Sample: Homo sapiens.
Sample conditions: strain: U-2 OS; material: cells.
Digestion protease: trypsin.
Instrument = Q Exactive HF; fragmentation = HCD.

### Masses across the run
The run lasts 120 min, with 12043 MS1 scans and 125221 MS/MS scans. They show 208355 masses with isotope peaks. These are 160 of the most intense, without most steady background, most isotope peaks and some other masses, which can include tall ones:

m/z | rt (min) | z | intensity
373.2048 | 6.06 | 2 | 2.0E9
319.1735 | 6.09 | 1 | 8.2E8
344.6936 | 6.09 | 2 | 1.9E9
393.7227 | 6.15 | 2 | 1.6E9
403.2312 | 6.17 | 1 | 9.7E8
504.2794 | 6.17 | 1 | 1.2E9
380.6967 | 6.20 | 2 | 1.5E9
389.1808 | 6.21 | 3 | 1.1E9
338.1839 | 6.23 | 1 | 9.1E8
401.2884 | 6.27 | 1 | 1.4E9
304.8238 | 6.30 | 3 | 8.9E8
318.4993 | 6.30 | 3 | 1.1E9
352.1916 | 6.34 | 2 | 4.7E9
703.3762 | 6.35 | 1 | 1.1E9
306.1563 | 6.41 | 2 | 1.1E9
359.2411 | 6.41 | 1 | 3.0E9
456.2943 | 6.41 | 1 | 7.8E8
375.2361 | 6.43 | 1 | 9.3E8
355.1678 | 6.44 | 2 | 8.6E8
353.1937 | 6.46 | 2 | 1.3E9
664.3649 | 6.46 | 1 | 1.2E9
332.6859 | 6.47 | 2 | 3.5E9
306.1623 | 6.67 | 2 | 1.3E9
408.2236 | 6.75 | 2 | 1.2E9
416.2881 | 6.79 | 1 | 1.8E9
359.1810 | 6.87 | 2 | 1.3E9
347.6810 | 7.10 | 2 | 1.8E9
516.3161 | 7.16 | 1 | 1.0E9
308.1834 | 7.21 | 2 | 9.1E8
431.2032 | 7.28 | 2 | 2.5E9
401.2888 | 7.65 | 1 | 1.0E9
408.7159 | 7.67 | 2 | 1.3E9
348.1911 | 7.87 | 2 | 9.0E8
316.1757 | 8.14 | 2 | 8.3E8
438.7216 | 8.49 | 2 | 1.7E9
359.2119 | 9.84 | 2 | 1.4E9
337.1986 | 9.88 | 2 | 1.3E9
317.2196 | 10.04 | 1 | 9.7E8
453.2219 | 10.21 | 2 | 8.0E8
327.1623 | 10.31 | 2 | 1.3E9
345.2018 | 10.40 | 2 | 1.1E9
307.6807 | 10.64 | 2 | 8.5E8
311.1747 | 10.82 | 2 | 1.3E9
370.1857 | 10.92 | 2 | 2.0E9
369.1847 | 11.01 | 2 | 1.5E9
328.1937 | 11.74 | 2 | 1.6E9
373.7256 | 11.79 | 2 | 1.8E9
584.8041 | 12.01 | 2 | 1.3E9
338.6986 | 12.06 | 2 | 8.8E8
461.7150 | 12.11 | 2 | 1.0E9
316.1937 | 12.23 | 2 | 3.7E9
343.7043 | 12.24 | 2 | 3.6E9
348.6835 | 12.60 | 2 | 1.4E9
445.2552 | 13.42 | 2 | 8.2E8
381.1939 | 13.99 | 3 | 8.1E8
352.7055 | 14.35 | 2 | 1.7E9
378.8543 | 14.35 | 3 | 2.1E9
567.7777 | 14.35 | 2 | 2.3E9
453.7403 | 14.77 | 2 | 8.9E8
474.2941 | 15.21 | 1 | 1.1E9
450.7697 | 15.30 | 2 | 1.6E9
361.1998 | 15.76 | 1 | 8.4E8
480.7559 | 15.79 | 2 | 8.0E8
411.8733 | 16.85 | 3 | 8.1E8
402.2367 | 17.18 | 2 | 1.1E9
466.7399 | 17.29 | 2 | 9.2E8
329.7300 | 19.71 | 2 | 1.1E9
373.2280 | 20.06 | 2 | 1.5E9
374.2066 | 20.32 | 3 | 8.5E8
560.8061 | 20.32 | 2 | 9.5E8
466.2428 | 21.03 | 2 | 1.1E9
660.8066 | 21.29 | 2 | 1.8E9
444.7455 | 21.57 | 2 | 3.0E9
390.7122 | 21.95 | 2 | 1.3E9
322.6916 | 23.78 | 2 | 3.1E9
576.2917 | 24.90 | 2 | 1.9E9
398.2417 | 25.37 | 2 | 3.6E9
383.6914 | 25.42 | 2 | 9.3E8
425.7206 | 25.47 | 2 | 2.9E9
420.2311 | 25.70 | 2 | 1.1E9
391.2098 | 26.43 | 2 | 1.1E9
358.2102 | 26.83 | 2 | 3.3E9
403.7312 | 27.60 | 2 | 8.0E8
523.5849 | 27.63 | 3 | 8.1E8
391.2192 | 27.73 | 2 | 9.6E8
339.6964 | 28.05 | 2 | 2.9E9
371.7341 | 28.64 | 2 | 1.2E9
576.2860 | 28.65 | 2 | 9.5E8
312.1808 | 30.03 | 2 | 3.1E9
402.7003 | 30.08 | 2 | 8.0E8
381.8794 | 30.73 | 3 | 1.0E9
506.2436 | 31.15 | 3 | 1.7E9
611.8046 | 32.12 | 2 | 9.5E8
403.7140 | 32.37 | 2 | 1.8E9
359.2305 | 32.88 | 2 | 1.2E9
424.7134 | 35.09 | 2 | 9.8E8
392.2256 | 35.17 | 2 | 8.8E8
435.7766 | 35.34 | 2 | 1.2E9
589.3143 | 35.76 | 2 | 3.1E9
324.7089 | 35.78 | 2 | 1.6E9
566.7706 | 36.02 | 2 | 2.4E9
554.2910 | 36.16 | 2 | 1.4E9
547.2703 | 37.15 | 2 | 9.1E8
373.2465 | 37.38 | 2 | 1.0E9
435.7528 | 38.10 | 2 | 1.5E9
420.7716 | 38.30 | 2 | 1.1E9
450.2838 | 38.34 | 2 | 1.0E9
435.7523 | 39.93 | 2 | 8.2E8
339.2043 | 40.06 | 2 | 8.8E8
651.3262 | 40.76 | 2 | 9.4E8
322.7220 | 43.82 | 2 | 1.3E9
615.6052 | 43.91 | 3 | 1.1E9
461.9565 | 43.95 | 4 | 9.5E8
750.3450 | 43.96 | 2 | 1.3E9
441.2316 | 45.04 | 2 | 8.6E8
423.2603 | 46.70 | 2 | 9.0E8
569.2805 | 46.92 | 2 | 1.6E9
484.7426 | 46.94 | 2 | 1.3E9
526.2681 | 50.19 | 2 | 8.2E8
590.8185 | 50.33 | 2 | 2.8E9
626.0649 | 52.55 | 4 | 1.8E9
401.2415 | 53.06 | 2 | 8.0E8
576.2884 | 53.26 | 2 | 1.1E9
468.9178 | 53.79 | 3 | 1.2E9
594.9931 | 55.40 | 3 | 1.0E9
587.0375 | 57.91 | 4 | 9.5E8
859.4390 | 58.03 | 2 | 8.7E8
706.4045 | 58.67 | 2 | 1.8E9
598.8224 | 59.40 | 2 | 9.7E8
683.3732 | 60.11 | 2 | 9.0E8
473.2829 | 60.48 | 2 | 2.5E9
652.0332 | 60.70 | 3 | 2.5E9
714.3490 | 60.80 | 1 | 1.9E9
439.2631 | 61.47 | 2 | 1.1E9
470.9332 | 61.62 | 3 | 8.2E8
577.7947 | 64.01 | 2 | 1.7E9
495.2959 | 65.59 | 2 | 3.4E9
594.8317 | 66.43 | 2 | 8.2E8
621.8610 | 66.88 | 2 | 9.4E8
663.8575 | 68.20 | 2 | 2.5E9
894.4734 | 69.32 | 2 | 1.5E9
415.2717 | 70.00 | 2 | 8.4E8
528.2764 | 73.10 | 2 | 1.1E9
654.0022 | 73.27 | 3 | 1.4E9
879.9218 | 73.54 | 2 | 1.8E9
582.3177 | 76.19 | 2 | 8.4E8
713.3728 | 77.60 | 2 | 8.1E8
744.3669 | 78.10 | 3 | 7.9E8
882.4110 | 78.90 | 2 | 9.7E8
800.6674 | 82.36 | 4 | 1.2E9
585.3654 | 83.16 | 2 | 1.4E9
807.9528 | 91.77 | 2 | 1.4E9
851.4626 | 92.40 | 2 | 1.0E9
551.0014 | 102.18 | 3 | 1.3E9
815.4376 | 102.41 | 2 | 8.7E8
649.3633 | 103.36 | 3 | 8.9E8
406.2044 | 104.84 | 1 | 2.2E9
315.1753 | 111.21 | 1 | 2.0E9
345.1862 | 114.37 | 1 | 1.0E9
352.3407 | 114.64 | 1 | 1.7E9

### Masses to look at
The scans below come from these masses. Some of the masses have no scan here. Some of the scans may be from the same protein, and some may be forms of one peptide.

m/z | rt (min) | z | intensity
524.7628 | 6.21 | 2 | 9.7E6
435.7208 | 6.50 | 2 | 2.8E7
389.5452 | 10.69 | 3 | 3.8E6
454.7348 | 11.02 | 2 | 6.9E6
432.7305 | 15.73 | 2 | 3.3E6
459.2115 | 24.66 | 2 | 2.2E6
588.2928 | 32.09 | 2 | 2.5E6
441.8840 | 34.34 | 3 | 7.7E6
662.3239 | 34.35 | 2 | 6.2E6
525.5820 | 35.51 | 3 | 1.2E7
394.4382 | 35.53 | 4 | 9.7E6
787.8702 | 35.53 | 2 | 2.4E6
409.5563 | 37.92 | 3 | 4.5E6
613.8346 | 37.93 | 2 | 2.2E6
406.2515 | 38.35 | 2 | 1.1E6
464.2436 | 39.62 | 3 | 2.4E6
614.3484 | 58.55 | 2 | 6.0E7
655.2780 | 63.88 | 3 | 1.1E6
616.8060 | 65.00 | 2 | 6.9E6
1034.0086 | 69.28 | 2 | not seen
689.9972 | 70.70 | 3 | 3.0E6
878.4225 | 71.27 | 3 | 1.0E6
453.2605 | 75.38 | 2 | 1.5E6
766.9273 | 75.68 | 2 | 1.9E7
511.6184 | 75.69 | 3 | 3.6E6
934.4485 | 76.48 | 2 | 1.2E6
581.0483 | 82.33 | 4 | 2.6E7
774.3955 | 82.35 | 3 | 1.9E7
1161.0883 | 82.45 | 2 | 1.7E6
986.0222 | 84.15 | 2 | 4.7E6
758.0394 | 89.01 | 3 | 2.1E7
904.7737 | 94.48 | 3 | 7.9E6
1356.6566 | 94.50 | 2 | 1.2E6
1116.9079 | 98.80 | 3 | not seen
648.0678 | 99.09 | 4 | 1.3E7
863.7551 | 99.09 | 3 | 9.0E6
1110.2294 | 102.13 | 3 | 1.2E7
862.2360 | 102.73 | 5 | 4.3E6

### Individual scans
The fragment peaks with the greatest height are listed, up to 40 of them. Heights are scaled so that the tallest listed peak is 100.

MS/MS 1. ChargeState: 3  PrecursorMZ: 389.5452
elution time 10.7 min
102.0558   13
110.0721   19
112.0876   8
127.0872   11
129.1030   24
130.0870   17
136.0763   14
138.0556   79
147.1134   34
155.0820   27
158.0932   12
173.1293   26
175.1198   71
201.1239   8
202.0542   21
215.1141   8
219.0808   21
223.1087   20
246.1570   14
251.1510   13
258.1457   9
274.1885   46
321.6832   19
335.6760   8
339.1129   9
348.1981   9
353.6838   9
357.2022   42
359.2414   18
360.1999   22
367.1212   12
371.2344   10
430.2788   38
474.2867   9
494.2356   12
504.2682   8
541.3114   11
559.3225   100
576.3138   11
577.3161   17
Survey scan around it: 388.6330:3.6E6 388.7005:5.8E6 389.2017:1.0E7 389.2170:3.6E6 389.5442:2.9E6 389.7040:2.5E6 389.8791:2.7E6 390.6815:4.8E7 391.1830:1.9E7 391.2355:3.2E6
Top candidate: VLHNAQEVEK
Match confidence: about even
Other contenders: none in contention
Explained peaks: y1 (147.1134); y4 (504.2682); y1-H2O (129.1030); y1-NH3 (130.0870); y2-H2O (258.1457); Imm-E (102.0558); Imm-H (110.0721)

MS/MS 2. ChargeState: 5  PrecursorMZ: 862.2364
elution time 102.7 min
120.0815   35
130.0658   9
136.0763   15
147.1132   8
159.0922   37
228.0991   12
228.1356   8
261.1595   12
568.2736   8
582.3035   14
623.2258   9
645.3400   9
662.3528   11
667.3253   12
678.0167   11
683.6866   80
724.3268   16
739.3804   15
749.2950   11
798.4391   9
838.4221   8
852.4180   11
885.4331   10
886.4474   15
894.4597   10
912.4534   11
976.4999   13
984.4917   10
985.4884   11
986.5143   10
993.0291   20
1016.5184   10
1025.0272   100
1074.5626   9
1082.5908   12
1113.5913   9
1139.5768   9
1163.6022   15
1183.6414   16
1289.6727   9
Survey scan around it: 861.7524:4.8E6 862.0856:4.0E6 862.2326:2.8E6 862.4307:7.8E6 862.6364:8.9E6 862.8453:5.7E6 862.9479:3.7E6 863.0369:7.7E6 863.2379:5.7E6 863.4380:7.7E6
Top candidate: GSTPEAAAQVVQWVSFADSDIVPPASTWVFPTLGIM[+15.9949]HHNK
Match confidence: about even
Other contenders: none in contention
Explained peaks: y1 (147.1132); y2 (261.1595); y7 (852.4180); y10 (1163.6022); y10 2+ (582.3035); y17 2+ (976.4999); y18 2+ (1025.0272); y18 3+ (683.6866); y19 2+ (1074.5626); b10 (912.4534); b12 (1139.5768); y18-CH4SO 2+ (993.0291); y18-NH3 2+ (1016.5184); b3-H2O (228.0991); int QV (228.1356); int PEAAAQ (568.2736); Imm-F (120.0815); Imm-W (159.0922)

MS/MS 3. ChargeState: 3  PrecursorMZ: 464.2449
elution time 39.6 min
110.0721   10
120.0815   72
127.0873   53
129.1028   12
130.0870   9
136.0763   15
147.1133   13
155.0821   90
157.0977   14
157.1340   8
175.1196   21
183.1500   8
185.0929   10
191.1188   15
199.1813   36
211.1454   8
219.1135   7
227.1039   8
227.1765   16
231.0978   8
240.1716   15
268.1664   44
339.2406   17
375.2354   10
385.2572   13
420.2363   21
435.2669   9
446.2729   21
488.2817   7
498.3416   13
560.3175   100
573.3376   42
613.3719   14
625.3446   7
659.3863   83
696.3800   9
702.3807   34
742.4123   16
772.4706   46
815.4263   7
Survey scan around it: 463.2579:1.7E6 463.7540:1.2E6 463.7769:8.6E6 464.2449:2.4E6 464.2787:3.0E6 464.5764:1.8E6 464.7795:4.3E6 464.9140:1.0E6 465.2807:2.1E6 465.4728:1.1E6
Top candidate: FATEFVAHGGVQK
Match confidence: highly likely
Other contenders: none in contention
Explained peaks: y1 (147.1133); y5 (488.2817); y6 (625.3446); y7 (696.3800); b2 (219.1135); y1-H2O (129.1028); y1-NH3 (130.0870); a2 (191.1188); Imm-H (110.0721); Imm-F (120.0815)
Likely co-fragmented peptide: GPLVNASLR/2 at m/z 463.78, with b2 (155.0821); y1 (175.1196); b3 (268.1664); y3 (375.2354); y4 (446.2729); y5 (560.3175); y6 (659.3863); y7 (772.4706)

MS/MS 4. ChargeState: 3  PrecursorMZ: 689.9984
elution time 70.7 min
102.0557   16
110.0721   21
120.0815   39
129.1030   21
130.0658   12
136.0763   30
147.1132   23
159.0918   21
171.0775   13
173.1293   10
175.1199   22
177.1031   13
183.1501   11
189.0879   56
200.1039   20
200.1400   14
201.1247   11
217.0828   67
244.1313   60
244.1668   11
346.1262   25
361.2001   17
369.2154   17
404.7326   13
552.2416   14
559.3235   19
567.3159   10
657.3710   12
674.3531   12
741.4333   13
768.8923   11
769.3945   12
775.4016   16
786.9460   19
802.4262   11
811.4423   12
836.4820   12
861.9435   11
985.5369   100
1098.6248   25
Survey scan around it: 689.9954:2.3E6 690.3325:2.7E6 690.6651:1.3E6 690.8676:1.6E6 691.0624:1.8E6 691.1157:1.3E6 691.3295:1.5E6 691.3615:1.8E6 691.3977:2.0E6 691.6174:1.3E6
Top candidate: SEEWADN[+0.9840]HLPLTDAELAR
Match confidence: highly likely
Other contenders: none in contention
Explained peaks: y1 (175.1199); y5 (559.3235); y6 (674.3531); y7 (775.4016); y9 (985.5369); y10 (1098.6248); y14 2+ (768.8923); b2 (217.0828); b3 (346.1262); a2 (189.0879); Imm-E (102.0557); Imm-H (110.0721); Imm-W (159.0918); y14 2+ isotope (769.3945)

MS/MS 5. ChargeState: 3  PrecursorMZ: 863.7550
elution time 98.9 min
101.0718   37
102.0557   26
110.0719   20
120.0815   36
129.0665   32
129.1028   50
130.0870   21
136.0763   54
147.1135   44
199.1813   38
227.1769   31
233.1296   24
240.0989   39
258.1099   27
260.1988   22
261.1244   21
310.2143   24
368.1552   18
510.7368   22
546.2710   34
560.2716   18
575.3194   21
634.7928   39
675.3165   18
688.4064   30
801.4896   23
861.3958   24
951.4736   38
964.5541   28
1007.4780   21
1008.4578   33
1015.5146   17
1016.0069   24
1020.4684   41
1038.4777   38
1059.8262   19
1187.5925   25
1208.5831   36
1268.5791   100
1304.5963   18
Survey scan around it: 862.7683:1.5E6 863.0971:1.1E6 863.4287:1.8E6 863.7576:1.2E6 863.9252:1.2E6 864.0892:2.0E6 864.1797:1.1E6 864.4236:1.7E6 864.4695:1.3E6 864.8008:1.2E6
Top candidate: KYSNEDTLSVALPYFWEHFDK
Match confidence: highly likely
Other contenders: none in contention
Explained peaks: y1 (147.1135); y4 (546.2710); y5 (675.3165); y6 (861.3958); y7 (1008.4578); y9 (1268.5791); y9 2+ (634.7928); b9 (1038.4777); b11 (1208.5831); y1-H2O (129.1028); y1-NH3 (130.0870); b9-H2O (1020.4684); b9-H2O 2+ (510.7368); b10-H2O 2+ (560.2716); int PY-CO (233.1296); int PY (261.1244); Imm-E (102.0557); Imm-H (110.0719); Imm-F (120.0815); Imm-Y (136.0763)

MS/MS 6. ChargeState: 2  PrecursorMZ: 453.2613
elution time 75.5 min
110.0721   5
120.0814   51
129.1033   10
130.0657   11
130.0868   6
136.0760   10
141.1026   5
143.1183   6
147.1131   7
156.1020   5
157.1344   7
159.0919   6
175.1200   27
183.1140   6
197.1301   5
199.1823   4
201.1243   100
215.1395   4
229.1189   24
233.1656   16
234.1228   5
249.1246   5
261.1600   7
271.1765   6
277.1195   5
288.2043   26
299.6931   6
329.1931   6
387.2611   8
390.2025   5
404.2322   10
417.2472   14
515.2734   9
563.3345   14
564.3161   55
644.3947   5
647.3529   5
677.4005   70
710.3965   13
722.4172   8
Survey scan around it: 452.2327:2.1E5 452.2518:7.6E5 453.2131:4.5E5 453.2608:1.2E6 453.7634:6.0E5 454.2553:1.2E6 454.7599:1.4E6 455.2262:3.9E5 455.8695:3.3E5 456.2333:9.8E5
Top candidate: DIIFELR
Match confidence: more likely than not
Other contenders: DLLFEIR [less likely]
The sequence fits with Ile and with Leu.
Explained peaks for the leading candidate: y1 (175.1200); y2 (288.2043); y3 (417.2472); y4 (564.3161); y5 (677.4005); b2 (229.1189); y2-NH3 (271.1765); a2 (201.1243); int IF-CO (233.1656); int FE-CO (249.1246); int IF (261.1600); int FE (277.1195); int IFE (390.2025); Imm-F (120.0814)

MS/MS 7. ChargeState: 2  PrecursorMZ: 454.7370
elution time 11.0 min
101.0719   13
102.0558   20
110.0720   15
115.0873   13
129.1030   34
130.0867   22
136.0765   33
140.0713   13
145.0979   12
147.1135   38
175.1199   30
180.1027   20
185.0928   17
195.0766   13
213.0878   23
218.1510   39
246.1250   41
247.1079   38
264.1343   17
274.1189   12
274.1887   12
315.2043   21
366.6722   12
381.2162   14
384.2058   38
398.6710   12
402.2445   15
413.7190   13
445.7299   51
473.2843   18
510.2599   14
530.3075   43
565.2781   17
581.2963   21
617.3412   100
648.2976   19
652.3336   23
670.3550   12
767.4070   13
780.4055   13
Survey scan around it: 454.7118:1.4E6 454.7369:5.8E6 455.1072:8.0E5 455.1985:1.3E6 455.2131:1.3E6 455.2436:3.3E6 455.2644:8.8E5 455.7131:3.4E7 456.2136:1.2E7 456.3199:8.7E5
Top candidate: QYSGAQVR
Match confidence: almost certain
Other contenders: none in contention
Explained peaks: y1 (175.1199); y2 (274.1887); y3 (402.2445); y4 (473.2843); y5 (530.3075); y6 (617.3412); y7 (780.4055); b2-H2O (274.1189); a1 (101.0719); a2 (264.1343); precursor-H2O 2+ (445.7299); Imm-Y (136.0765)

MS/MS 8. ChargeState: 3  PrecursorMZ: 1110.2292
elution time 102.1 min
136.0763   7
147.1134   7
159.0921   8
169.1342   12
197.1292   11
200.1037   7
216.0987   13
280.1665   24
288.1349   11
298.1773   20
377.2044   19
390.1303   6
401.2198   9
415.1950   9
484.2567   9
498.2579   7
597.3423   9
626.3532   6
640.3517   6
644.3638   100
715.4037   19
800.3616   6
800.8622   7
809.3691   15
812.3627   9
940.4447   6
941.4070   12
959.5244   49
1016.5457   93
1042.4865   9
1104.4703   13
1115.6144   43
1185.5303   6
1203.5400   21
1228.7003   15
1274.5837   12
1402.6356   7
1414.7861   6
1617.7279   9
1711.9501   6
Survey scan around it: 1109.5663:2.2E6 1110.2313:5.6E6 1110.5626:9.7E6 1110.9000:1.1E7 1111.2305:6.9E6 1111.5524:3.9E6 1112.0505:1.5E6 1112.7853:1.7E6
Top candidate: EALDHM[+15.9949]VEYVAQNTPVTWLVGPFAPGITEK
Match confidence: almost certain
Other contenders: none in contention
Explained peaks: y1 (147.1134); y3 (377.2044); y6 (644.3638); y7 (715.4037); y9 (959.5244); y10 (1016.5457); y11 (1115.6144); y12 (1228.7003); y13 (1414.7861); y16 (1711.9501); b7 (812.3627); b8 (941.4070); b9 (1104.4703); b10 (1203.5400); b11 (1274.5837); b12 (1402.6356); b14 (1617.7279); b14 2+ (809.3691); y6-H2O (626.3532); b10-H2O (1185.5303); b14-H2O 2+ (800.3616); b14-NH3 2+ (800.8622); b18-NH3 2+ (1042.4865); int PV-CO (169.1342); int PV (197.1292); int AQ (200.1037); int NT (216.0987); int TPV-H2O (280.1665); int TW (288.1349); int TPV (298.1773); int TWL (401.2198); int AQNT (415.1950); int PVTW (484.2567); int PGITE (498.2579); int PVTWL (597.3423); Imm-Y (136.0763); Imm-W (159.0921)

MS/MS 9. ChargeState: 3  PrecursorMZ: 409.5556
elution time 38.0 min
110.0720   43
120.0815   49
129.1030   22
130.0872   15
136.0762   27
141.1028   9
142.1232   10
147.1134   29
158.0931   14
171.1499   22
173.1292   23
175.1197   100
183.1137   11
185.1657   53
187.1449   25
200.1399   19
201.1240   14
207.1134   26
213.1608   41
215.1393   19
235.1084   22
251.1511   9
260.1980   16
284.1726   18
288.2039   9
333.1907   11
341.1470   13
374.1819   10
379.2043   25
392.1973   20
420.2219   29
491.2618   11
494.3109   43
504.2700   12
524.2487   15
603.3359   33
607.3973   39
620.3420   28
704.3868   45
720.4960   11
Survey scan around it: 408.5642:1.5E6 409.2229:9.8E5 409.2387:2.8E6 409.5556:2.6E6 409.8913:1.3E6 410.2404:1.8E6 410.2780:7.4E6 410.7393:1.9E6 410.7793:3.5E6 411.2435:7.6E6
Top candidate: NLELHSLSTGR
Match confidence: almost certain
Other contenders: none in contention
Explained peaks: y1 (175.1197); y3 (333.1907); y4 (420.2219); y6 (620.3420); y7 2+ (379.2043); y1-NH3 (158.0931); y9-H2O 2+ (491.2618); a2 (200.1399); Imm-H (110.0720)

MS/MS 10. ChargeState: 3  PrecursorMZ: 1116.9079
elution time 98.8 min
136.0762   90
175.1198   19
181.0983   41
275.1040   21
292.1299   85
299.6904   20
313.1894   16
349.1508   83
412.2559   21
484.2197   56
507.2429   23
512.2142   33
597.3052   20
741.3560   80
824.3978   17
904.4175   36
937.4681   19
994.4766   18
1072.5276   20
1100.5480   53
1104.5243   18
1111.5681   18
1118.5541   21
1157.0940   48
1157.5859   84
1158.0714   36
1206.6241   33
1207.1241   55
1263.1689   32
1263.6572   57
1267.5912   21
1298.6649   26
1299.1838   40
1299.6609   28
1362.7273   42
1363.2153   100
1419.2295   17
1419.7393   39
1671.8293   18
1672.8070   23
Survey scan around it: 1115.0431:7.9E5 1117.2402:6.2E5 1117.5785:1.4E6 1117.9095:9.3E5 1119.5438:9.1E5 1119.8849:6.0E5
Top candidate: YQGYIGAALVLGGVDVTGPHLYSIYPHGSTDK
Match confidence: almost certain
Other contenders: none in contention
Explained peaks: y5 (507.2429); y7 (741.3560); y8 (904.4175); y10 (1104.5243); y11 (1267.5912); y15 (1671.8293); y21 2+ (1100.5480); y22 2+ (1157.0940); y23 2+ (1206.6241); y24 2+ (1263.1689); y25 2+ (1298.6649); y28 2+ (1419.2295); b2 (292.1299); b3 (349.1508); b4 (512.2142); b8 (824.3978); b9 (937.4681); b13 (1263.6572); b14 (1362.7273); b2-NH3 (275.1040); b23-H2O 2+ (1157.5859); b23-NH3 2+ (1158.0714); a4 (484.2197); int IGAA (313.1894); Imm-Y (136.0762); y23 2+ isotope (1207.1241); y28 2+ isotope (1419.7393)

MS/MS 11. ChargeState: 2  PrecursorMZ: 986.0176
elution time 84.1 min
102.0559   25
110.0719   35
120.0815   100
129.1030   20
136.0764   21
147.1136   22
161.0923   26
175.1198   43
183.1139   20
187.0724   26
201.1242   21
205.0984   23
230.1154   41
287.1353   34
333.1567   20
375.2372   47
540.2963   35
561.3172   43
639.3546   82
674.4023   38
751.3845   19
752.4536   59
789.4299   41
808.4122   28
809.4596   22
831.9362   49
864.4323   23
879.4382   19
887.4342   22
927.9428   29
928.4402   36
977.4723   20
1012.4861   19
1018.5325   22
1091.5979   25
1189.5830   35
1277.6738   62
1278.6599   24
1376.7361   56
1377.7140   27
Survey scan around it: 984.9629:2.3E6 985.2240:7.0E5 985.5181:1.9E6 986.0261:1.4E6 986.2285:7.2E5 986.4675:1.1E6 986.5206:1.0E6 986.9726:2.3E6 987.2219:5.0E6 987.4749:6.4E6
Top candidate: GLGHQVATDALVAMEKAMK isolated at M+1
Match confidence: less likely
Other contenders: none in contention
Explained peaks: y1 (147.1136); y7 (808.4122); y10 (1091.5979); b9 (879.4382); y1-H2O (129.1030); y11-NH3 (1189.5830); Imm-E (102.0559); Imm-H (110.0719)

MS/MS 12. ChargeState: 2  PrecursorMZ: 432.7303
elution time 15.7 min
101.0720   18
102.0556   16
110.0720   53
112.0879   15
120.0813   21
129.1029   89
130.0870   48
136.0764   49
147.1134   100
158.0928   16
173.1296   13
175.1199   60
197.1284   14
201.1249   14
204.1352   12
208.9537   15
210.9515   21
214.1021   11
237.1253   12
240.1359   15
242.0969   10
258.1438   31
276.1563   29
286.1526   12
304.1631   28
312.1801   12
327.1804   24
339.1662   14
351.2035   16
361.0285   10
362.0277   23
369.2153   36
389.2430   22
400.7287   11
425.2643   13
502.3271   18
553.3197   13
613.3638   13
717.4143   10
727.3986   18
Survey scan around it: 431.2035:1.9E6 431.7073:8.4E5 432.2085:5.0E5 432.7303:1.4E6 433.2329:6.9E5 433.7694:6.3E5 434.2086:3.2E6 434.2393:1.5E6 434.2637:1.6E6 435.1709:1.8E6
Top candidate: M[+15.9949]SQLIEK
Match confidence: almost certain
Other contenders: none in contention
Explained peaks: y1 (147.1134); y2 (276.1563); y3 (389.2430); y4 (502.3271); y6 (717.4143); y1-H2O (129.1029); y1-NH3 (130.0870); y2-H2O (258.1438); y5-NH3 (613.3638); precursor-CH4SO 2+ (400.7287); Imm-Q (101.0720); Imm-E (102.0556)

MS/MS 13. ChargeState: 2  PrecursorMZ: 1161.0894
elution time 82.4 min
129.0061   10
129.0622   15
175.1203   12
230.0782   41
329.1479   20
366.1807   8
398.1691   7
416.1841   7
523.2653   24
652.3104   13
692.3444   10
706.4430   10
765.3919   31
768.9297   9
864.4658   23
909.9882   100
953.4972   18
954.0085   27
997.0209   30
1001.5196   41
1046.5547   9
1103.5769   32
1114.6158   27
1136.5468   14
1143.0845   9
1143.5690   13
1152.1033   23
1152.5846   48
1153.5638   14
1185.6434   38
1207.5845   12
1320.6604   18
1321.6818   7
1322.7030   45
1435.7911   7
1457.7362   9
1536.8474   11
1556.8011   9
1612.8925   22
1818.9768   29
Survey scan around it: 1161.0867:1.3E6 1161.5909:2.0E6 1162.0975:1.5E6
Top candidate: DNVSSPGGATIHALHVLESGGFR
Match confidence: almost certain
Other contenders: none in contention
Explained peaks: y1 (175.1203); y5 (523.2653); y6 (652.3104); y7 (765.3919); y8 (864.4658); y9 (1001.5196); y10 (1114.6158); y11 (1185.6434); y12 (1322.7030); y13 (1435.7911); y14 (1536.8474); y14 2+ (768.9297); y18 (1818.9768); y18 2+ (909.9882); y19 2+ (953.4972); y20 2+ (997.0209); y21 2+ (1046.5547); y22 2+ (1103.5769); b2 (230.0782); b3 (329.1479); b4 (416.1841); b12 (1136.5468); b13 (1207.5845); b14 (1320.6604); b15 (1457.7362); b16 (1556.8011); b4-H2O (398.1691); precursor-H2O 2+ (1152.1033); precursor-NH3 2+ (1152.5846)

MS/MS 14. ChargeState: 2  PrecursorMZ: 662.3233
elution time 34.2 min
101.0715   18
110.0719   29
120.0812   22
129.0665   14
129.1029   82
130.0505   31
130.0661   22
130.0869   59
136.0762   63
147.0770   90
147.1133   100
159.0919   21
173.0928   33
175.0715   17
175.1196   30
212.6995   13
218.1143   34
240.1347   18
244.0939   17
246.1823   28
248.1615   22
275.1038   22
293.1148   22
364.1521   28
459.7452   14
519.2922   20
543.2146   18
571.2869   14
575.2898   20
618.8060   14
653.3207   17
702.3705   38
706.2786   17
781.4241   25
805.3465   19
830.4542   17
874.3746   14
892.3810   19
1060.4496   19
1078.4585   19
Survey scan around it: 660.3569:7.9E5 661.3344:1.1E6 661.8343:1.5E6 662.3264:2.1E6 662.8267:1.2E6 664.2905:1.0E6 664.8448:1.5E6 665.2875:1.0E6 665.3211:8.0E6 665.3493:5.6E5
Top candidate: SSSSGHYVSWVK
Match confidence: almost certain
Other contenders: none in contention
Explained peaks: y1 (147.1133); y2 (246.1823); y4 (519.2922); y6 (781.4241); y7 2+ (459.7452); y10 2+ (575.2898); y11 2+ (618.8060); b2 (175.0715); b6 (543.2146); b7 (706.2786); b8 (805.3465); b9 (892.3810); b10 (1078.4585); y1-H2O (129.1029); y1-NH3 (130.0869); b3-H2O (244.0939); b9-H2O (874.3746); b10-H2O (1060.4496); a2 (147.0770); precursor-H2O 2+ (653.3207); Imm-H (110.0719); Imm-Y (136.0762); Imm-W (159.0919)

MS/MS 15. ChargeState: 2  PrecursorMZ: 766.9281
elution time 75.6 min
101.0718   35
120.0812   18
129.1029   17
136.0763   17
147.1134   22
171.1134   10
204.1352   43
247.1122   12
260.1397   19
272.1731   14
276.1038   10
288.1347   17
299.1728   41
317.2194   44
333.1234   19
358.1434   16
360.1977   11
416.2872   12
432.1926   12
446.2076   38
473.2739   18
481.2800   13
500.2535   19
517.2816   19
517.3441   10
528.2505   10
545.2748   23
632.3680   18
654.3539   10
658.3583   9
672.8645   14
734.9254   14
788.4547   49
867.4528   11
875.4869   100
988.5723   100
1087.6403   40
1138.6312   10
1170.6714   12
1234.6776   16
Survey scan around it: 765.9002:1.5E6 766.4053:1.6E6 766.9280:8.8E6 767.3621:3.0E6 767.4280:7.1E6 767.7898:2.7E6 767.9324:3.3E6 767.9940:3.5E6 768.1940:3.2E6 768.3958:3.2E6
Top candidate: LGQM[+15.9949]VLSGVDTVLGK
Match confidence: almost certain
Other contenders: none in contention
Explained peaks: y1 (147.1134); y2 (204.1352); y3 (317.2194); y4 (416.2872); y6 (632.3680); y8 (788.4547); y9 (875.4869); y10 (988.5723); y11 (1087.6403); y12 (1234.6776); b2 (171.1134); b3 (299.1728); b4 (446.2076); b5 (545.2748); b6 (658.3583); y1-H2O (129.1029); y12-CH4SO (1170.6714); y13-H2O 2+ (672.8645); b5-CH4SO (481.2800); b5-NH3 (528.2505); a5 (517.2816); precursor-CH4SO 2+ (734.9254); int M[+15.9949]V (247.1122); int QM[+15.9949] (276.1038); int GQM[+15.9949] (333.1234); int M[+15.9949]VL (360.1977); int GQM[+15.9949]V (432.1926); Imm-Q (101.0718)

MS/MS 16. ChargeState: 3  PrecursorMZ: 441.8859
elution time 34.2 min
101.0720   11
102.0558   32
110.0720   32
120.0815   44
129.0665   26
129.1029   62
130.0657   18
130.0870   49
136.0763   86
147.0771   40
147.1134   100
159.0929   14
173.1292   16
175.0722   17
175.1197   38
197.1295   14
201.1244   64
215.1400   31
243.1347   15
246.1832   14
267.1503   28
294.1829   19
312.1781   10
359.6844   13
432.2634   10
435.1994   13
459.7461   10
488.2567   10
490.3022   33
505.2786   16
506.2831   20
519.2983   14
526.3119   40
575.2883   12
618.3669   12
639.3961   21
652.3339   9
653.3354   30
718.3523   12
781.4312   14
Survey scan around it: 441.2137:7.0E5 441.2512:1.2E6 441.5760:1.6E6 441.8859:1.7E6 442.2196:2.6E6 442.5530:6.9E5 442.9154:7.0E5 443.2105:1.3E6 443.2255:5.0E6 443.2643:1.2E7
The same neutral mass as scan 14, at another charge and at about the same time. Recurring here: that scan's b2, y1, y2, y4, y6, y7 2+ and y10 2+.
Top candidate: SSSSGHYVSWVK
Match confidence: almost certain
Other contenders: none in contention
Explained peaks: y1 (147.1134); y2 (246.1832); y3 (432.2634); y4 (519.2983); y5 (618.3669); y6 (781.4312); y7 2+ (459.7461); y8 2+ (488.2567); y10 2+ (575.2883); b2 (175.0722); y1-H2O (129.1029); y1-NH3 (130.0870); a2 (147.0771); Imm-H (110.0720); Imm-Y (136.0763); Imm-W (159.0929)

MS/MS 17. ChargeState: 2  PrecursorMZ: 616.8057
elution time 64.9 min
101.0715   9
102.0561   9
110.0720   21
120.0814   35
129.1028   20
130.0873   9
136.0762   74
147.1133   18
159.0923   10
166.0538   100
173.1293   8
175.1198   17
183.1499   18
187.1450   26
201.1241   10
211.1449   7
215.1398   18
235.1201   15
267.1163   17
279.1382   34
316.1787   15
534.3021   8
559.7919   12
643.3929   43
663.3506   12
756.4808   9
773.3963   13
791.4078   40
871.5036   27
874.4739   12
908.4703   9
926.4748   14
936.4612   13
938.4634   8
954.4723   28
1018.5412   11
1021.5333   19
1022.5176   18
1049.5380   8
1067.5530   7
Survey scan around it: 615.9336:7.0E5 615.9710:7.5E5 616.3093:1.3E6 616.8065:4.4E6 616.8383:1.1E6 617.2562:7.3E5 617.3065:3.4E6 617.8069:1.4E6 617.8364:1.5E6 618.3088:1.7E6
Top candidate: HPVSLEQYLM[+15.9949]
Match confidence: almost certain
Other contenders: none in contention
Explained peaks: y1 (166.0538); y2 (279.1382); b2 (235.1201); b5 (534.3021); b6 (663.3506); b7 (791.4078); b8 (954.4723); b9 (1067.5530); y2-CH4SO (215.1398); b3-H2O (316.1787); b7-H2O (773.3963); b8-H2O (936.4612); b9-H2O (1049.5380); a8 (926.4748); int SL-CO (173.1293); int SL (201.1241); Imm-Q (101.0715); Imm-E (102.0561); Imm-H (110.0720); Imm-Y (136.0762)

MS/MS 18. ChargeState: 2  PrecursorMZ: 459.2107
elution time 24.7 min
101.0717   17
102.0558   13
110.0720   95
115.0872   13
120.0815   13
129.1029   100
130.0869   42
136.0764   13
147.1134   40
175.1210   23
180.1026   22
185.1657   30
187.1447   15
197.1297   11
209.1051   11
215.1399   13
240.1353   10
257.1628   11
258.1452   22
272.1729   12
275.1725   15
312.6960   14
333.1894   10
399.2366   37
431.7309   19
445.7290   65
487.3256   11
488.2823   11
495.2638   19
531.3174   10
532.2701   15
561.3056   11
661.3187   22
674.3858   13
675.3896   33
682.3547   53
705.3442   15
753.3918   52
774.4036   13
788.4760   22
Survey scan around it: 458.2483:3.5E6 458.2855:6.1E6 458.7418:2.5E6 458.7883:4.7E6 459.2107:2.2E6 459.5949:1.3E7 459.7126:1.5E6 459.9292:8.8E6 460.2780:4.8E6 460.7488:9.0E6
Top candidate: IM[+15.9949]FSEM[+15.9949]K
Match confidence: about even
Other contenders: none in contention
Explained peaks: y1 (147.1134); y1-H2O (129.1029); y1-NH3 (130.0869); b2-CH4SO (197.1297); Imm-E (102.0558); Imm-F (120.0815)

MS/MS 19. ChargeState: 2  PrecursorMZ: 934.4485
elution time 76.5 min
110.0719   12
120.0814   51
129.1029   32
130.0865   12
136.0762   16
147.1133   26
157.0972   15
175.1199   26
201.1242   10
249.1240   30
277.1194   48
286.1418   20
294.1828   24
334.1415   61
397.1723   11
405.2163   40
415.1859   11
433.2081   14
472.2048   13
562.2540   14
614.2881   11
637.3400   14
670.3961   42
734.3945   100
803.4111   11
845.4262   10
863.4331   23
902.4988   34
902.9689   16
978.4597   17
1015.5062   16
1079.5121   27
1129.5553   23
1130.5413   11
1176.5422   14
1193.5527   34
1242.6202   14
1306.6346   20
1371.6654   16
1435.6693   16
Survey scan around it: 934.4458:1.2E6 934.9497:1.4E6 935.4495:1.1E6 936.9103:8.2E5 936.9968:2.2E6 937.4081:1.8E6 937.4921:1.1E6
Top candidate: FEGVELNTDEPPM[+15.9949]VFK
Match confidence: almost certain
Other contenders: none in contention
Explained peaks: y1 (147.1133); y2 (294.1828); y5 (637.3400); y6 (734.3945); y7 (863.4331); y8 (978.4597); y9 (1079.5121); y10 (1193.5527); y11 (1306.6346); y12 (1435.6693); b2 (277.1194); b3 (334.1415); b4 (433.2081); b5 (562.2540); y1-H2O (129.1029); y1-NH3 (130.0865); y6-CH4SO (670.3961); y7-H2O (845.4262); y9-CH4SO (1015.5062); y10-CH4SO (1129.5553); y10-NH3 (1176.5422); a2 (249.1240); a4 (405.2163); int GV (157.0972); int EGV (286.1418); int EGVE (415.1859); Imm-F (120.0814)

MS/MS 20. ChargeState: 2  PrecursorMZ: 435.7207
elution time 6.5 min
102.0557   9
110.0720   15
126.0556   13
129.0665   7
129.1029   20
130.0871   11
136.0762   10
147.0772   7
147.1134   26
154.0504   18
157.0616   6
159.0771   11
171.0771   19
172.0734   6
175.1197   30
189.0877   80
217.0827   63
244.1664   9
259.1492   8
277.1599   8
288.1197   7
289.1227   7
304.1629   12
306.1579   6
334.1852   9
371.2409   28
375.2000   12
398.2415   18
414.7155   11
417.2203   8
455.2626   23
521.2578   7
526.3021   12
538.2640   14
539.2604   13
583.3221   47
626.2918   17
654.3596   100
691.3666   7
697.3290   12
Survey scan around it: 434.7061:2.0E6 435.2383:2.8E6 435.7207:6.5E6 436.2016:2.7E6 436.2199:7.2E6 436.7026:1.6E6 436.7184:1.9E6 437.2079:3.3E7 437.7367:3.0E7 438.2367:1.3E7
Top candidate: SEAGAGPGPK
Match confidence: almost certain
Other contenders: none in contention
Explained peaks: y1 (147.1134); y2 (244.1664); y4 (398.2415); y5 (455.2626); y6 (526.3021); y7 (583.3221); y8 (654.3596); b2 (217.0827); b3 (288.1197); y1-H2O (129.1029); y1-NH3 (130.0871); a2 (189.0877); int AG (129.0665); Imm-E (102.0557)

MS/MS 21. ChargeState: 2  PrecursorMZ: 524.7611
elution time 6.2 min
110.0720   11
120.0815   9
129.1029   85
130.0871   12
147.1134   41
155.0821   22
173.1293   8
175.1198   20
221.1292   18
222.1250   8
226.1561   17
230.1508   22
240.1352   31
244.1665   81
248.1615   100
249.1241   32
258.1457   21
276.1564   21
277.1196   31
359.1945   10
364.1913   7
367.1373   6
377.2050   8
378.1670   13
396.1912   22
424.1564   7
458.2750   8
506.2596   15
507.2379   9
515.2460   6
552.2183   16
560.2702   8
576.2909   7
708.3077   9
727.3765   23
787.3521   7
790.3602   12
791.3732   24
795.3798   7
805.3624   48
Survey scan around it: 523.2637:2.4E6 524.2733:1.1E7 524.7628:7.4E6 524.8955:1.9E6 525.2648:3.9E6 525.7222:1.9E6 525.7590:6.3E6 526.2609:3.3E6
Top candidate: PGVGAGHGGDPK
Match confidence: almost certain
Other contenders: none in contention
Explained peaks: y1 (147.1134); y2 (244.1665); y3 (359.1945); y9 (795.3798); b2 (155.0821); b7 (576.2909); b10 (805.3624); y1-H2O (129.1029); y1-NH3 (130.0871); b10-H2O (787.3521); a3 (226.1561); int HGGD (367.1373); Imm-H (110.0720)

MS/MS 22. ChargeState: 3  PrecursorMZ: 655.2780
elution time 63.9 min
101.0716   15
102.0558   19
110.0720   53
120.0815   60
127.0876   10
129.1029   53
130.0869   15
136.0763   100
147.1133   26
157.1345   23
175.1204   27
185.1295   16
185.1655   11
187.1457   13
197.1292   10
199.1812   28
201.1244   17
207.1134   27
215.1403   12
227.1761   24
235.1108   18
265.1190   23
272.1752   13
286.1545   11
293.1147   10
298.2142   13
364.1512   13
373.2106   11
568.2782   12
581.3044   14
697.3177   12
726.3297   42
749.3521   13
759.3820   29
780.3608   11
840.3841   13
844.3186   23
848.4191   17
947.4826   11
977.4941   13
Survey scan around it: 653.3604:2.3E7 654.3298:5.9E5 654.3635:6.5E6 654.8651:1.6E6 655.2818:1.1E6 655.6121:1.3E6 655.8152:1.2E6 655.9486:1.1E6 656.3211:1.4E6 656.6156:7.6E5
Top candidate: HPVSLEQYLM[+15.9949]EGSYNK with an iron(III) ion in place of three protons (+52.911 Da) (unlocalised)
Match confidence: about even
Other contenders: none in contention
Explained peaks: y1 (147.1133); y5 (568.2782); y6 (697.3177); b7 (844.3186); y1-H2O (129.1029); y1-NH3 (130.0869); Imm-Q (101.0716); Imm-E (102.0558); Imm-H (110.0720); Imm-Y (136.0763)

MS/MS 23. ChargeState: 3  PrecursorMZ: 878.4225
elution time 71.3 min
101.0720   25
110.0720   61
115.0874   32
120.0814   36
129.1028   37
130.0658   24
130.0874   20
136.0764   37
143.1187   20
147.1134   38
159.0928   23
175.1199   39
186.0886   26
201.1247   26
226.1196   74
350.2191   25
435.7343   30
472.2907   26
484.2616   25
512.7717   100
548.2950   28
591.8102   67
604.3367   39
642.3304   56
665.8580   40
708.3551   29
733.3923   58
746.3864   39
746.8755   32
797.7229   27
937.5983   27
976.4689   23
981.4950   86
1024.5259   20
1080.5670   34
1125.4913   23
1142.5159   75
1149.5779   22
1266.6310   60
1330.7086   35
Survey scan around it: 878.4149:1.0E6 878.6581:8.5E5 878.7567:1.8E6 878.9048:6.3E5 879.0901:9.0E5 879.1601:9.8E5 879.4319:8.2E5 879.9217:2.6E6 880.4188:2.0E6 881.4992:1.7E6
Top candidate: VLHYGDLDDNPQGEVTFESLQEK
Match confidence: highly likely
Other contenders: none in contention
Explained peaks: y1 (147.1134); y5 (604.3367); y8 (981.4950); y9 (1080.5670); y11 (1266.6310); y13 2+ (746.3864); b3 (350.2191); b10 (1142.5159); y1-H2O (129.1028); y1-NH3 (130.0874); y2-NH3 2+ (130.0658); b10-NH3 (1125.4913); Imm-Q (101.0720); Imm-H (110.0720); Imm-F (120.0814); Imm-Y (136.0764)

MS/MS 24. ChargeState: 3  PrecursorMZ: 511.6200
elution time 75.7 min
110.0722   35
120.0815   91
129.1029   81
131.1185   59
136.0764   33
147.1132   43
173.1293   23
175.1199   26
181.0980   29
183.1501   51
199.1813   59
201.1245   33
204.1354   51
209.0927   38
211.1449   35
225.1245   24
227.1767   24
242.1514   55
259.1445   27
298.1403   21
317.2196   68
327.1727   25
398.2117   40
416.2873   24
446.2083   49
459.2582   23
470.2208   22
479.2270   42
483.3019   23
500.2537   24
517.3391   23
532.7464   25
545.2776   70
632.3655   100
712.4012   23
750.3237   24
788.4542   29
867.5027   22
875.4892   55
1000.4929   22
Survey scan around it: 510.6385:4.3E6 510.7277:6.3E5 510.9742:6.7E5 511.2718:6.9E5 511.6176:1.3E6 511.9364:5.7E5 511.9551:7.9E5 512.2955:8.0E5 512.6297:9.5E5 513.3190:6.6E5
Same neutral mass as scan 15, in a different charge state and at about the same time. Shared peaks include that scan's b5, y1, y2, y3, y4, y6, y8 and y9.
Top candidate: LGQM[+15.9949]VLSGVDTVLGK
Match confidence: highly likely
Other contenders: LQGM[+15.9949]VLSGVDTVLGK [less likely]
These differ by one swap of neighbours.
Explained peaks for the leading candidate: y1 (147.1132); y2 (204.1354); y3 (317.2196); y4 (416.2873); y5 (517.3391); y6 (632.3655); y8 (788.4542); y9 (875.4892); b4 (446.2083); b5 (545.2776); y1-H2O (129.1029)

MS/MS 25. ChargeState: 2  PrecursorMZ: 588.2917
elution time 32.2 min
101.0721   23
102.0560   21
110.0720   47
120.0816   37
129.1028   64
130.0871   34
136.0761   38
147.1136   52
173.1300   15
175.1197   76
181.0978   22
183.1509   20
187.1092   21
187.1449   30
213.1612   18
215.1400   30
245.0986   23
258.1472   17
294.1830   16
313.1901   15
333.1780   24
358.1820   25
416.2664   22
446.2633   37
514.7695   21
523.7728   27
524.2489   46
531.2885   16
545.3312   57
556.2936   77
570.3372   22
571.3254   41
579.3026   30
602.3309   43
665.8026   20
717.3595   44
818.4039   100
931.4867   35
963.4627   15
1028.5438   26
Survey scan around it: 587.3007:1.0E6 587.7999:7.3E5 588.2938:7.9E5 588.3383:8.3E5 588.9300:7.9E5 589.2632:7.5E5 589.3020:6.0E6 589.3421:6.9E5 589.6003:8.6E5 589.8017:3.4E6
Top candidate: M[+15.9949]PITDADQIR
Match confidence: almost certain
Other contenders: none in contention
Explained peaks: y1 (175.1197); y3 (416.2664); y4 (531.2885); y5 (602.3309); y6 (717.3595); y7 (818.4039); y8 (931.4867); y9 (1028.5438); y9 2+ (514.7695); b2 (245.0986); b3 (358.1820); b2-CH4SO (181.0978); b3-CH4SO (294.1830); precursor-CH4SO 2+ (556.2936); Imm-Q (101.0721)

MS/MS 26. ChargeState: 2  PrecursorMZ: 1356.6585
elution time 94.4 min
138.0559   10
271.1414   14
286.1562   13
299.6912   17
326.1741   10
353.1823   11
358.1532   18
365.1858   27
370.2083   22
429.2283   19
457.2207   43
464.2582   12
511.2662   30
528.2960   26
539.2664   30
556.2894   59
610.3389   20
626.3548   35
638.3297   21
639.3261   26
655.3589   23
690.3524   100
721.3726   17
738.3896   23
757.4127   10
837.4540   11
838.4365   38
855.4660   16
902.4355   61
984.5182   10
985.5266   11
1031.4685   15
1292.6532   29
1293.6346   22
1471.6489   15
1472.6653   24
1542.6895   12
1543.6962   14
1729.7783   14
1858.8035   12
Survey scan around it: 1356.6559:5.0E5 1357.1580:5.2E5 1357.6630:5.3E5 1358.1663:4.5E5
Top candidate: VWGNVVTVEWADPVEEPDPEVM[+15.9949]AK
Match confidence: almost certain
Other contenders: none in contention
Explained peaks: y3 (365.1858); y4 (464.2582); y6 (690.3524); y8 (902.4355); y9 (1031.4685); y13 (1471.6489); y14 (1542.6895); b2 (286.1562); b4 (457.2207); b5 (556.2894); b6 (655.3589); b8 (855.4660); b9 (984.5182); y6-CH4SO (626.3548); y8-CH4SO (838.4365); b5-NH3 (539.2664); b6-NH3 (638.3297); b7-H2O (738.3896); b8-H2O (837.4540); a4 (429.2283); a5 (528.2960); int GNV (271.1414); int PVE (326.1741); int WGN (358.1532); int GNVV (370.2083); b9 isotope (985.5266); y14 isotope (1543.6962)

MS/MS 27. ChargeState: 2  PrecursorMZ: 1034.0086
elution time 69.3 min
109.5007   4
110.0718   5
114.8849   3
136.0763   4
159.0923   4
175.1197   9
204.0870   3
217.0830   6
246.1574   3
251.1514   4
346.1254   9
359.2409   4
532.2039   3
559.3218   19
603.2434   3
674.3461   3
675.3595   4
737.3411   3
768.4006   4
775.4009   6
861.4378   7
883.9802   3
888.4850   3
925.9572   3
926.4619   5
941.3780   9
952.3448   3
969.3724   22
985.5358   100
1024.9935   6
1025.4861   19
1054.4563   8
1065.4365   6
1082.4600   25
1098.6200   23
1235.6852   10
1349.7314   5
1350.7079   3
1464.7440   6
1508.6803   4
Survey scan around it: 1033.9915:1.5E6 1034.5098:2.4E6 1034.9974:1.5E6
Against scan 4, the neutral mass is about 0.97 Da lighter. The peaks in common include that scan's b2, b3, y1, y5, y6, y7, y9 and y10. Moved by the same mass, divided by the ion's charge: that scan's y14 2+ to 768.4006.
Top candidate: SEEWADNHLPLTDAELAR
Match confidence: highly likely
Other contenders: none in contention
Explained peaks: y1 (175.1197); y2 (246.1574); y3 (359.2409); y5 (559.3218); y6 (674.3461); y7 (775.4009); y8 (888.4850); y9 (985.5358); y10 (1098.6200); y11 (1235.6852); y12 (1349.7314); y12 2+ (675.3595); y13 (1464.7440); y14 2+ (768.4006); y15 2+ (861.4378); y16 2+ (925.9572); b2 (217.0830); b3 (346.1254); b4 (532.2039); b5 (603.2434); b8 (969.3724); b9 (1082.4600); b13 (1508.6803); b8-NH3 (952.3448); b9-NH3 (1065.4365); a8 (941.3780); a9 (1054.4563); precursor-H2O 2+ (1024.9935); precursor-NH3 2+ (1025.4861); int HL (251.1514); Imm-H (110.0718); Imm-W (159.0923); y16 2+ isotope (926.4619)

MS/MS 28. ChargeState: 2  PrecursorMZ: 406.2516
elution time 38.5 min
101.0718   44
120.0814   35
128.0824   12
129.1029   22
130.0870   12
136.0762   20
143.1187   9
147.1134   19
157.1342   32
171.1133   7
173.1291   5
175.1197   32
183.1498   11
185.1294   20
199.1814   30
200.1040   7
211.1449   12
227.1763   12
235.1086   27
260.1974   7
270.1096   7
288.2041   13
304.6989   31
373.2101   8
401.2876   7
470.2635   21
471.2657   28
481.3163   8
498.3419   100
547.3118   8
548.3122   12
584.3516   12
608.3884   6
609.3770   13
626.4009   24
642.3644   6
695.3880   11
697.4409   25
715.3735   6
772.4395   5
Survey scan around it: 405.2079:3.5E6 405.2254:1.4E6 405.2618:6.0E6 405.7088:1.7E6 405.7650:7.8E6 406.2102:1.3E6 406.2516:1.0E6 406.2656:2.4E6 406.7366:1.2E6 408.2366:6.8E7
Top candidate: no peptide assigned

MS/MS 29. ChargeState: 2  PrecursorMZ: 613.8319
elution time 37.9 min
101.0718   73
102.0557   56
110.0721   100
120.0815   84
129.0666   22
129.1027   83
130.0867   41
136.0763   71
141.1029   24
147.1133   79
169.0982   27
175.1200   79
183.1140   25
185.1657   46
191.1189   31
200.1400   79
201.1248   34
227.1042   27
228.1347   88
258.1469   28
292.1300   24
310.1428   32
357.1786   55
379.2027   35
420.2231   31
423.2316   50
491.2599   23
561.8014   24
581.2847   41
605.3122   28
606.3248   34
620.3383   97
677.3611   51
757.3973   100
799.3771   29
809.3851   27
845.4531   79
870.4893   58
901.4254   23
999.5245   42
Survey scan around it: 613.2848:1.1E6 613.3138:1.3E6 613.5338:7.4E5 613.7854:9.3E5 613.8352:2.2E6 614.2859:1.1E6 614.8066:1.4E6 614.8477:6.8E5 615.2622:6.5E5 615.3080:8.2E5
Same neutral mass as scan 9, at another charge and at about the same time. Recurring here: scan 9's y1, y4, y6 and y7 2+.
Top candidate: NLELHSLSTGR
Match confidence: almost certain
Other contenders: none in contention
Explained peaks: y1 (175.1200); y4 (420.2231); y6 (620.3383); y7 (757.3973); y7 2+ (379.2027); y8 (870.4893); y9 (999.5245); b2 (228.1347); b3 (357.1786); y9-H2O 2+ (491.2599); a2 (200.1400); precursor-NH3 2+ (605.3122); int SL-H2O (183.1140); int SL (201.1248); Imm-E (102.0557); Imm-H (110.0721)

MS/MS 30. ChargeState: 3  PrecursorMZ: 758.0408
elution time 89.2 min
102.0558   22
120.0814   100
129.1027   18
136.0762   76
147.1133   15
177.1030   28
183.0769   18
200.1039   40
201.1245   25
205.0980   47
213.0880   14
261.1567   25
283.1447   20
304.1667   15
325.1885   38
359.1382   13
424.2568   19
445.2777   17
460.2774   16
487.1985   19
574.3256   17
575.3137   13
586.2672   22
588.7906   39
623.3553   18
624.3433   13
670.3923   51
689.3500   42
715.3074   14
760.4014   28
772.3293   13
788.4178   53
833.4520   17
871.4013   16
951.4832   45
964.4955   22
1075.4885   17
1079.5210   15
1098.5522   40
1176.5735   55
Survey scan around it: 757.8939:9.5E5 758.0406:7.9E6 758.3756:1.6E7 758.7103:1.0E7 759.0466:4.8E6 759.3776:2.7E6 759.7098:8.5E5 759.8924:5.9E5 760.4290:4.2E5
Top candidate: GFVPNM[+15.9949]QVEGVFYVNDALEK
Match confidence: more likely than not
Other contenders: AQPVQVAEGSEPDGFWEALGGK [less likely]
Explained peaks for the leading candidate: y1 (147.1133); y4 (460.2774); y6 (689.3500); y7 (788.4178); y8 (951.4832); y9 (1098.5522); b2 (205.0980); b3 (304.1667); b10 (1075.4885); y1-H2O (129.1027); a2 (177.1030); int PNM[+15.9949] (359.1382); int PNM[+15.9949]Q (487.1985); int PNM[+15.9949]QV (586.2672); int PNM[+15.9949]QVE (715.3074); Imm-E (102.0558); Imm-F (120.0814); Imm-Y (136.0762)

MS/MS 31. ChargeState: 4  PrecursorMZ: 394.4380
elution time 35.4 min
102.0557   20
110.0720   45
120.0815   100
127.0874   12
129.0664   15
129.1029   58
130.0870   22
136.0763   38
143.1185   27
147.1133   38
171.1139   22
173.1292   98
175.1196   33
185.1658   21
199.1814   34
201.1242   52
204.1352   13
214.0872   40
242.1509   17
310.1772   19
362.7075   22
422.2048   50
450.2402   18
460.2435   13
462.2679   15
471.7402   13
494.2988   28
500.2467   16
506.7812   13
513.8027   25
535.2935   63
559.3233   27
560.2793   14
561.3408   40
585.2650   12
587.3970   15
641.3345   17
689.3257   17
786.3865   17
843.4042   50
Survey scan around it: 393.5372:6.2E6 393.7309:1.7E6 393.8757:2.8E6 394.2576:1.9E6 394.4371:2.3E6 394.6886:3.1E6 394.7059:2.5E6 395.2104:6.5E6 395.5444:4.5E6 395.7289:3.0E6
Top candidate: SLENYHFVDEHGK
Match confidence: highly likely
Other contenders: none in contention
Explained peaks: y1 (147.1133); y2 (204.1352); y5 (585.2650); b2 (201.1242); y1-H2O (129.1029); y1-NH3 (130.0870); a2 (173.1292); Imm-E (102.0557); Imm-H (110.0720); Imm-F (120.0815); Imm-Y (136.0763)
Likely co-fragmented peptide: AGLVGPEFHEK/3 at m/z 395.21, with b2 (129.0664); b3 (242.1509); y4 (560.2793); y5 (689.3257); y7 (843.4042)

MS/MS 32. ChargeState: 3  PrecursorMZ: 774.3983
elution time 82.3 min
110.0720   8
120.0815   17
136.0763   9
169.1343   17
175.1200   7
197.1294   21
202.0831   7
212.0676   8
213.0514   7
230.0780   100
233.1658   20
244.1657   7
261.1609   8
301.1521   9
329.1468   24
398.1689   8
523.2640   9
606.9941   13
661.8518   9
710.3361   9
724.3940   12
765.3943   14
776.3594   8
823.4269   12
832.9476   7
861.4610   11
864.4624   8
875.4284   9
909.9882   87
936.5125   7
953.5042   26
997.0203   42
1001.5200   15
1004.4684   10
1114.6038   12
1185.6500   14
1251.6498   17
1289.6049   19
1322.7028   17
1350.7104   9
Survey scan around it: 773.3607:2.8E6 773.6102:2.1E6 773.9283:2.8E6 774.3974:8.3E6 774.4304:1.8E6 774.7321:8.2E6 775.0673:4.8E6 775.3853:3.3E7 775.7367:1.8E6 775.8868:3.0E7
The same neutral mass as scan 13, in a different charge state and at about the same time. Recurring here: scan 13's y8, y9, y10, y11, y12, y18 2+, y19 2+ and y20 2+.
Top candidate: DNVSSPGGATIHALHVLESGGFR
Match confidence: almost certain
Other contenders: none in contention
Explained peaks: y1 (175.1200); y5 (523.2640); y7 (765.3943); y8 (864.4624); y9 (1001.5200); y10 (1114.6038); y11 (1185.6500); y12 (1322.7028); y12 2+ (661.8518); y16 2+ (832.9476); y17 2+ (861.4610); y18 2+ (909.9882); y19 2+ (953.5042); y20 2+ (997.0203); b2 (230.0780); b3 (329.1468); b2-H2O (212.0676); b2-NH3 (213.0514); b4-H2O (398.1689); a2 (202.0831); a3 (301.1521); Imm-H (110.0720); Imm-F (120.0815)
Likely co-fragmented peptide: VPVSDLLLSYESPK/2 at m/z 773.93, with b2 (197.1294); y2 (244.1657); y6 (710.3361); y7 (823.4269); y8 (936.5125); y11 (1251.6498)

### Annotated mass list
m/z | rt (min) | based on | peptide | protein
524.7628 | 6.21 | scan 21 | PGVGAGHGGDPK | IMUP
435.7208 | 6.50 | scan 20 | SEAGAGPGPK | IMUP
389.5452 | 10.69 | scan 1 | VLHNAQEVEK (uncertain) | LIG3, if the peptide is right
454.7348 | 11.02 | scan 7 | QYSGAQVR | EEF1G
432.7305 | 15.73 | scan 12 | M[+15.9949]SQLIEK | DCAF1
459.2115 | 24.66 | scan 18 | IM[+15.9949]FSEM[+15.9949]K (uncertain) | LIG3, if the peptide is right
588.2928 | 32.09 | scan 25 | M[+15.9949]PITDADQIR | DCAF1
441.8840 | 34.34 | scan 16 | SSSSGHYVSWVK | USP14
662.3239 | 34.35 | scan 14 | SSSSGHYVSWVK | USP14
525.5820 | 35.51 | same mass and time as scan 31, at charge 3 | SLENYHFVDEHGK | CLINT1
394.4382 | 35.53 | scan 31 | SLENYHFVDEHGK | CLINT1
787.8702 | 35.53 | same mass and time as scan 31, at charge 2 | SLENYHFVDEHGK | CLINT1
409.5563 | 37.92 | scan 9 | NLELHSLSTGR | PSMB7
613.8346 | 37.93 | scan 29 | NLELHSLSTGR | PSMB7
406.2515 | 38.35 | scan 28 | unknown | -
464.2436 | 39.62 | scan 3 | FATEFVAHGGVQK | DCAF1
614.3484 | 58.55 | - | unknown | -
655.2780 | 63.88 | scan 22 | HPVSLEQYLM[+15.9949]EGSYNK + an iron(III) ion in place of three protons (+52.911 Da) (site open) (only a guess) | PSMD8, if the peptide is right
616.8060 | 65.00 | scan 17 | HPVSLEQYLM[+15.9949] | PSMD8
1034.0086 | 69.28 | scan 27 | SEEWADNHLPLTDAELAR | PLIN3
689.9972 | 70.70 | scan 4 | SEEWADN[+0.9840]HLPLTDAELAR | PLIN3
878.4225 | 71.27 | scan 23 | VLHYGDLDDNPQGEVTFESLQEK | ELMO2
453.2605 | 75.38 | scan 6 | DIIFELR (I or L uncertain) | ELMO2 (or a close relative)
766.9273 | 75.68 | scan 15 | LGQM[+15.9949]VLSGVDTVLGK | PLIN3
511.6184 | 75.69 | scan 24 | LGQM[+15.9949]VLSGVDTVLGK | PLIN3
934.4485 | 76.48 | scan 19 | FEGVELNTDEPPM[+15.9949]VFK | USP14
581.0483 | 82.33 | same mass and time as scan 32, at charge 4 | DNVSSPGGATIHALHVLESGGFR | PYCR1
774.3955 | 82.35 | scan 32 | DNVSSPGGATIHALHVLESGGFR | PYCR1
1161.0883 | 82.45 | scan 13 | DNVSSPGGATIHALHVLESGGFR | PYCR1
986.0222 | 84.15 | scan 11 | GLGHQVATDALVAMEKAMK isolated at M+1 (only a guess) | RTCB, if the peptide is right
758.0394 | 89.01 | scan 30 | GFVPNM[+15.9949]QVEGVFYVNDALEK (uncertain) | RTCB, if the peptide is right
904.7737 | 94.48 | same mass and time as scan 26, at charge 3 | VWGNVVTVEWADPVEEPDPEVM[+15.9949]AK | HNRNPR
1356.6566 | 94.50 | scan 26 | VWGNVVTVEWADPVEEPDPEVM[+15.9949]AK | HNRNPR
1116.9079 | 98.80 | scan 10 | YQGYIGAALVLGGVDVTGPHLYSIYPHGSTDK | PSMB7
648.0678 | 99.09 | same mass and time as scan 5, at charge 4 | KYSNEDTLSVALPYFWEHFDK | EEF1G
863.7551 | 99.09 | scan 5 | KYSNEDTLSVALPYFWEHFDK | EEF1G
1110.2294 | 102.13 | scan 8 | EALDHM[+15.9949]VEYVAQNTPVTWLVGPFAPGITEK | PLIN3
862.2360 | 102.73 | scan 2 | GSTPEAAAQVVQWVSFADSDIVPPASTWVFPTLGIM[+15.9949]HHNK (uncertain) | EEF1G, if the peptide is right

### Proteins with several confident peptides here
- Scans 3, 12 and 25: 3 peptides of DDB1- and CUL4-associated factor 1 (DCAF1, Q9Y4B6). These scans cover residues 38-44, 387-399 and 746-755 of its 1507 residues.
- Scans 4, 8, 15, 24 and 27: 3 peptides of Perilipin-3 (PLIN3, O60664). These scans cover residues 181-213 and 399-428 of its 434 residues.
- Scans 5 and 7: 2 peptides of Elongation factor 1-gamma (EEF1G, P26641). These scans cover residues 23-30 and 296-316 of its 437 residues. Scan 2 may belong here too.
- Scans 6 and 23: 2 peptides of Engulfment and cell motility protein 2 (ELMO2, Q96JJ3). These scans cover residues 314-320 and 578-600 of its 720 residues. 1 of the peptides could also come from a close relative.
- Scans 9, 10 and 29: 2 peptides of Proteasome subunit beta type-7 (PSMB7, Q99436). These scans cover residues 105-115 and 133-164 of its 277 residues.
- Scans 14, 16 and 19: 2 peptides of Ubiquitin carboxyl-terminal hydrolase 14 (USP14, P54578). These scans cover residues 15-30 and 430-441 of its 494 residues.
- Scans 20 and 21: 2 peptides of Immortalization up-regulated protein (IMUP, Q9GZP8). These scans cover residues 16-27 and 37-46 of its 106 residues.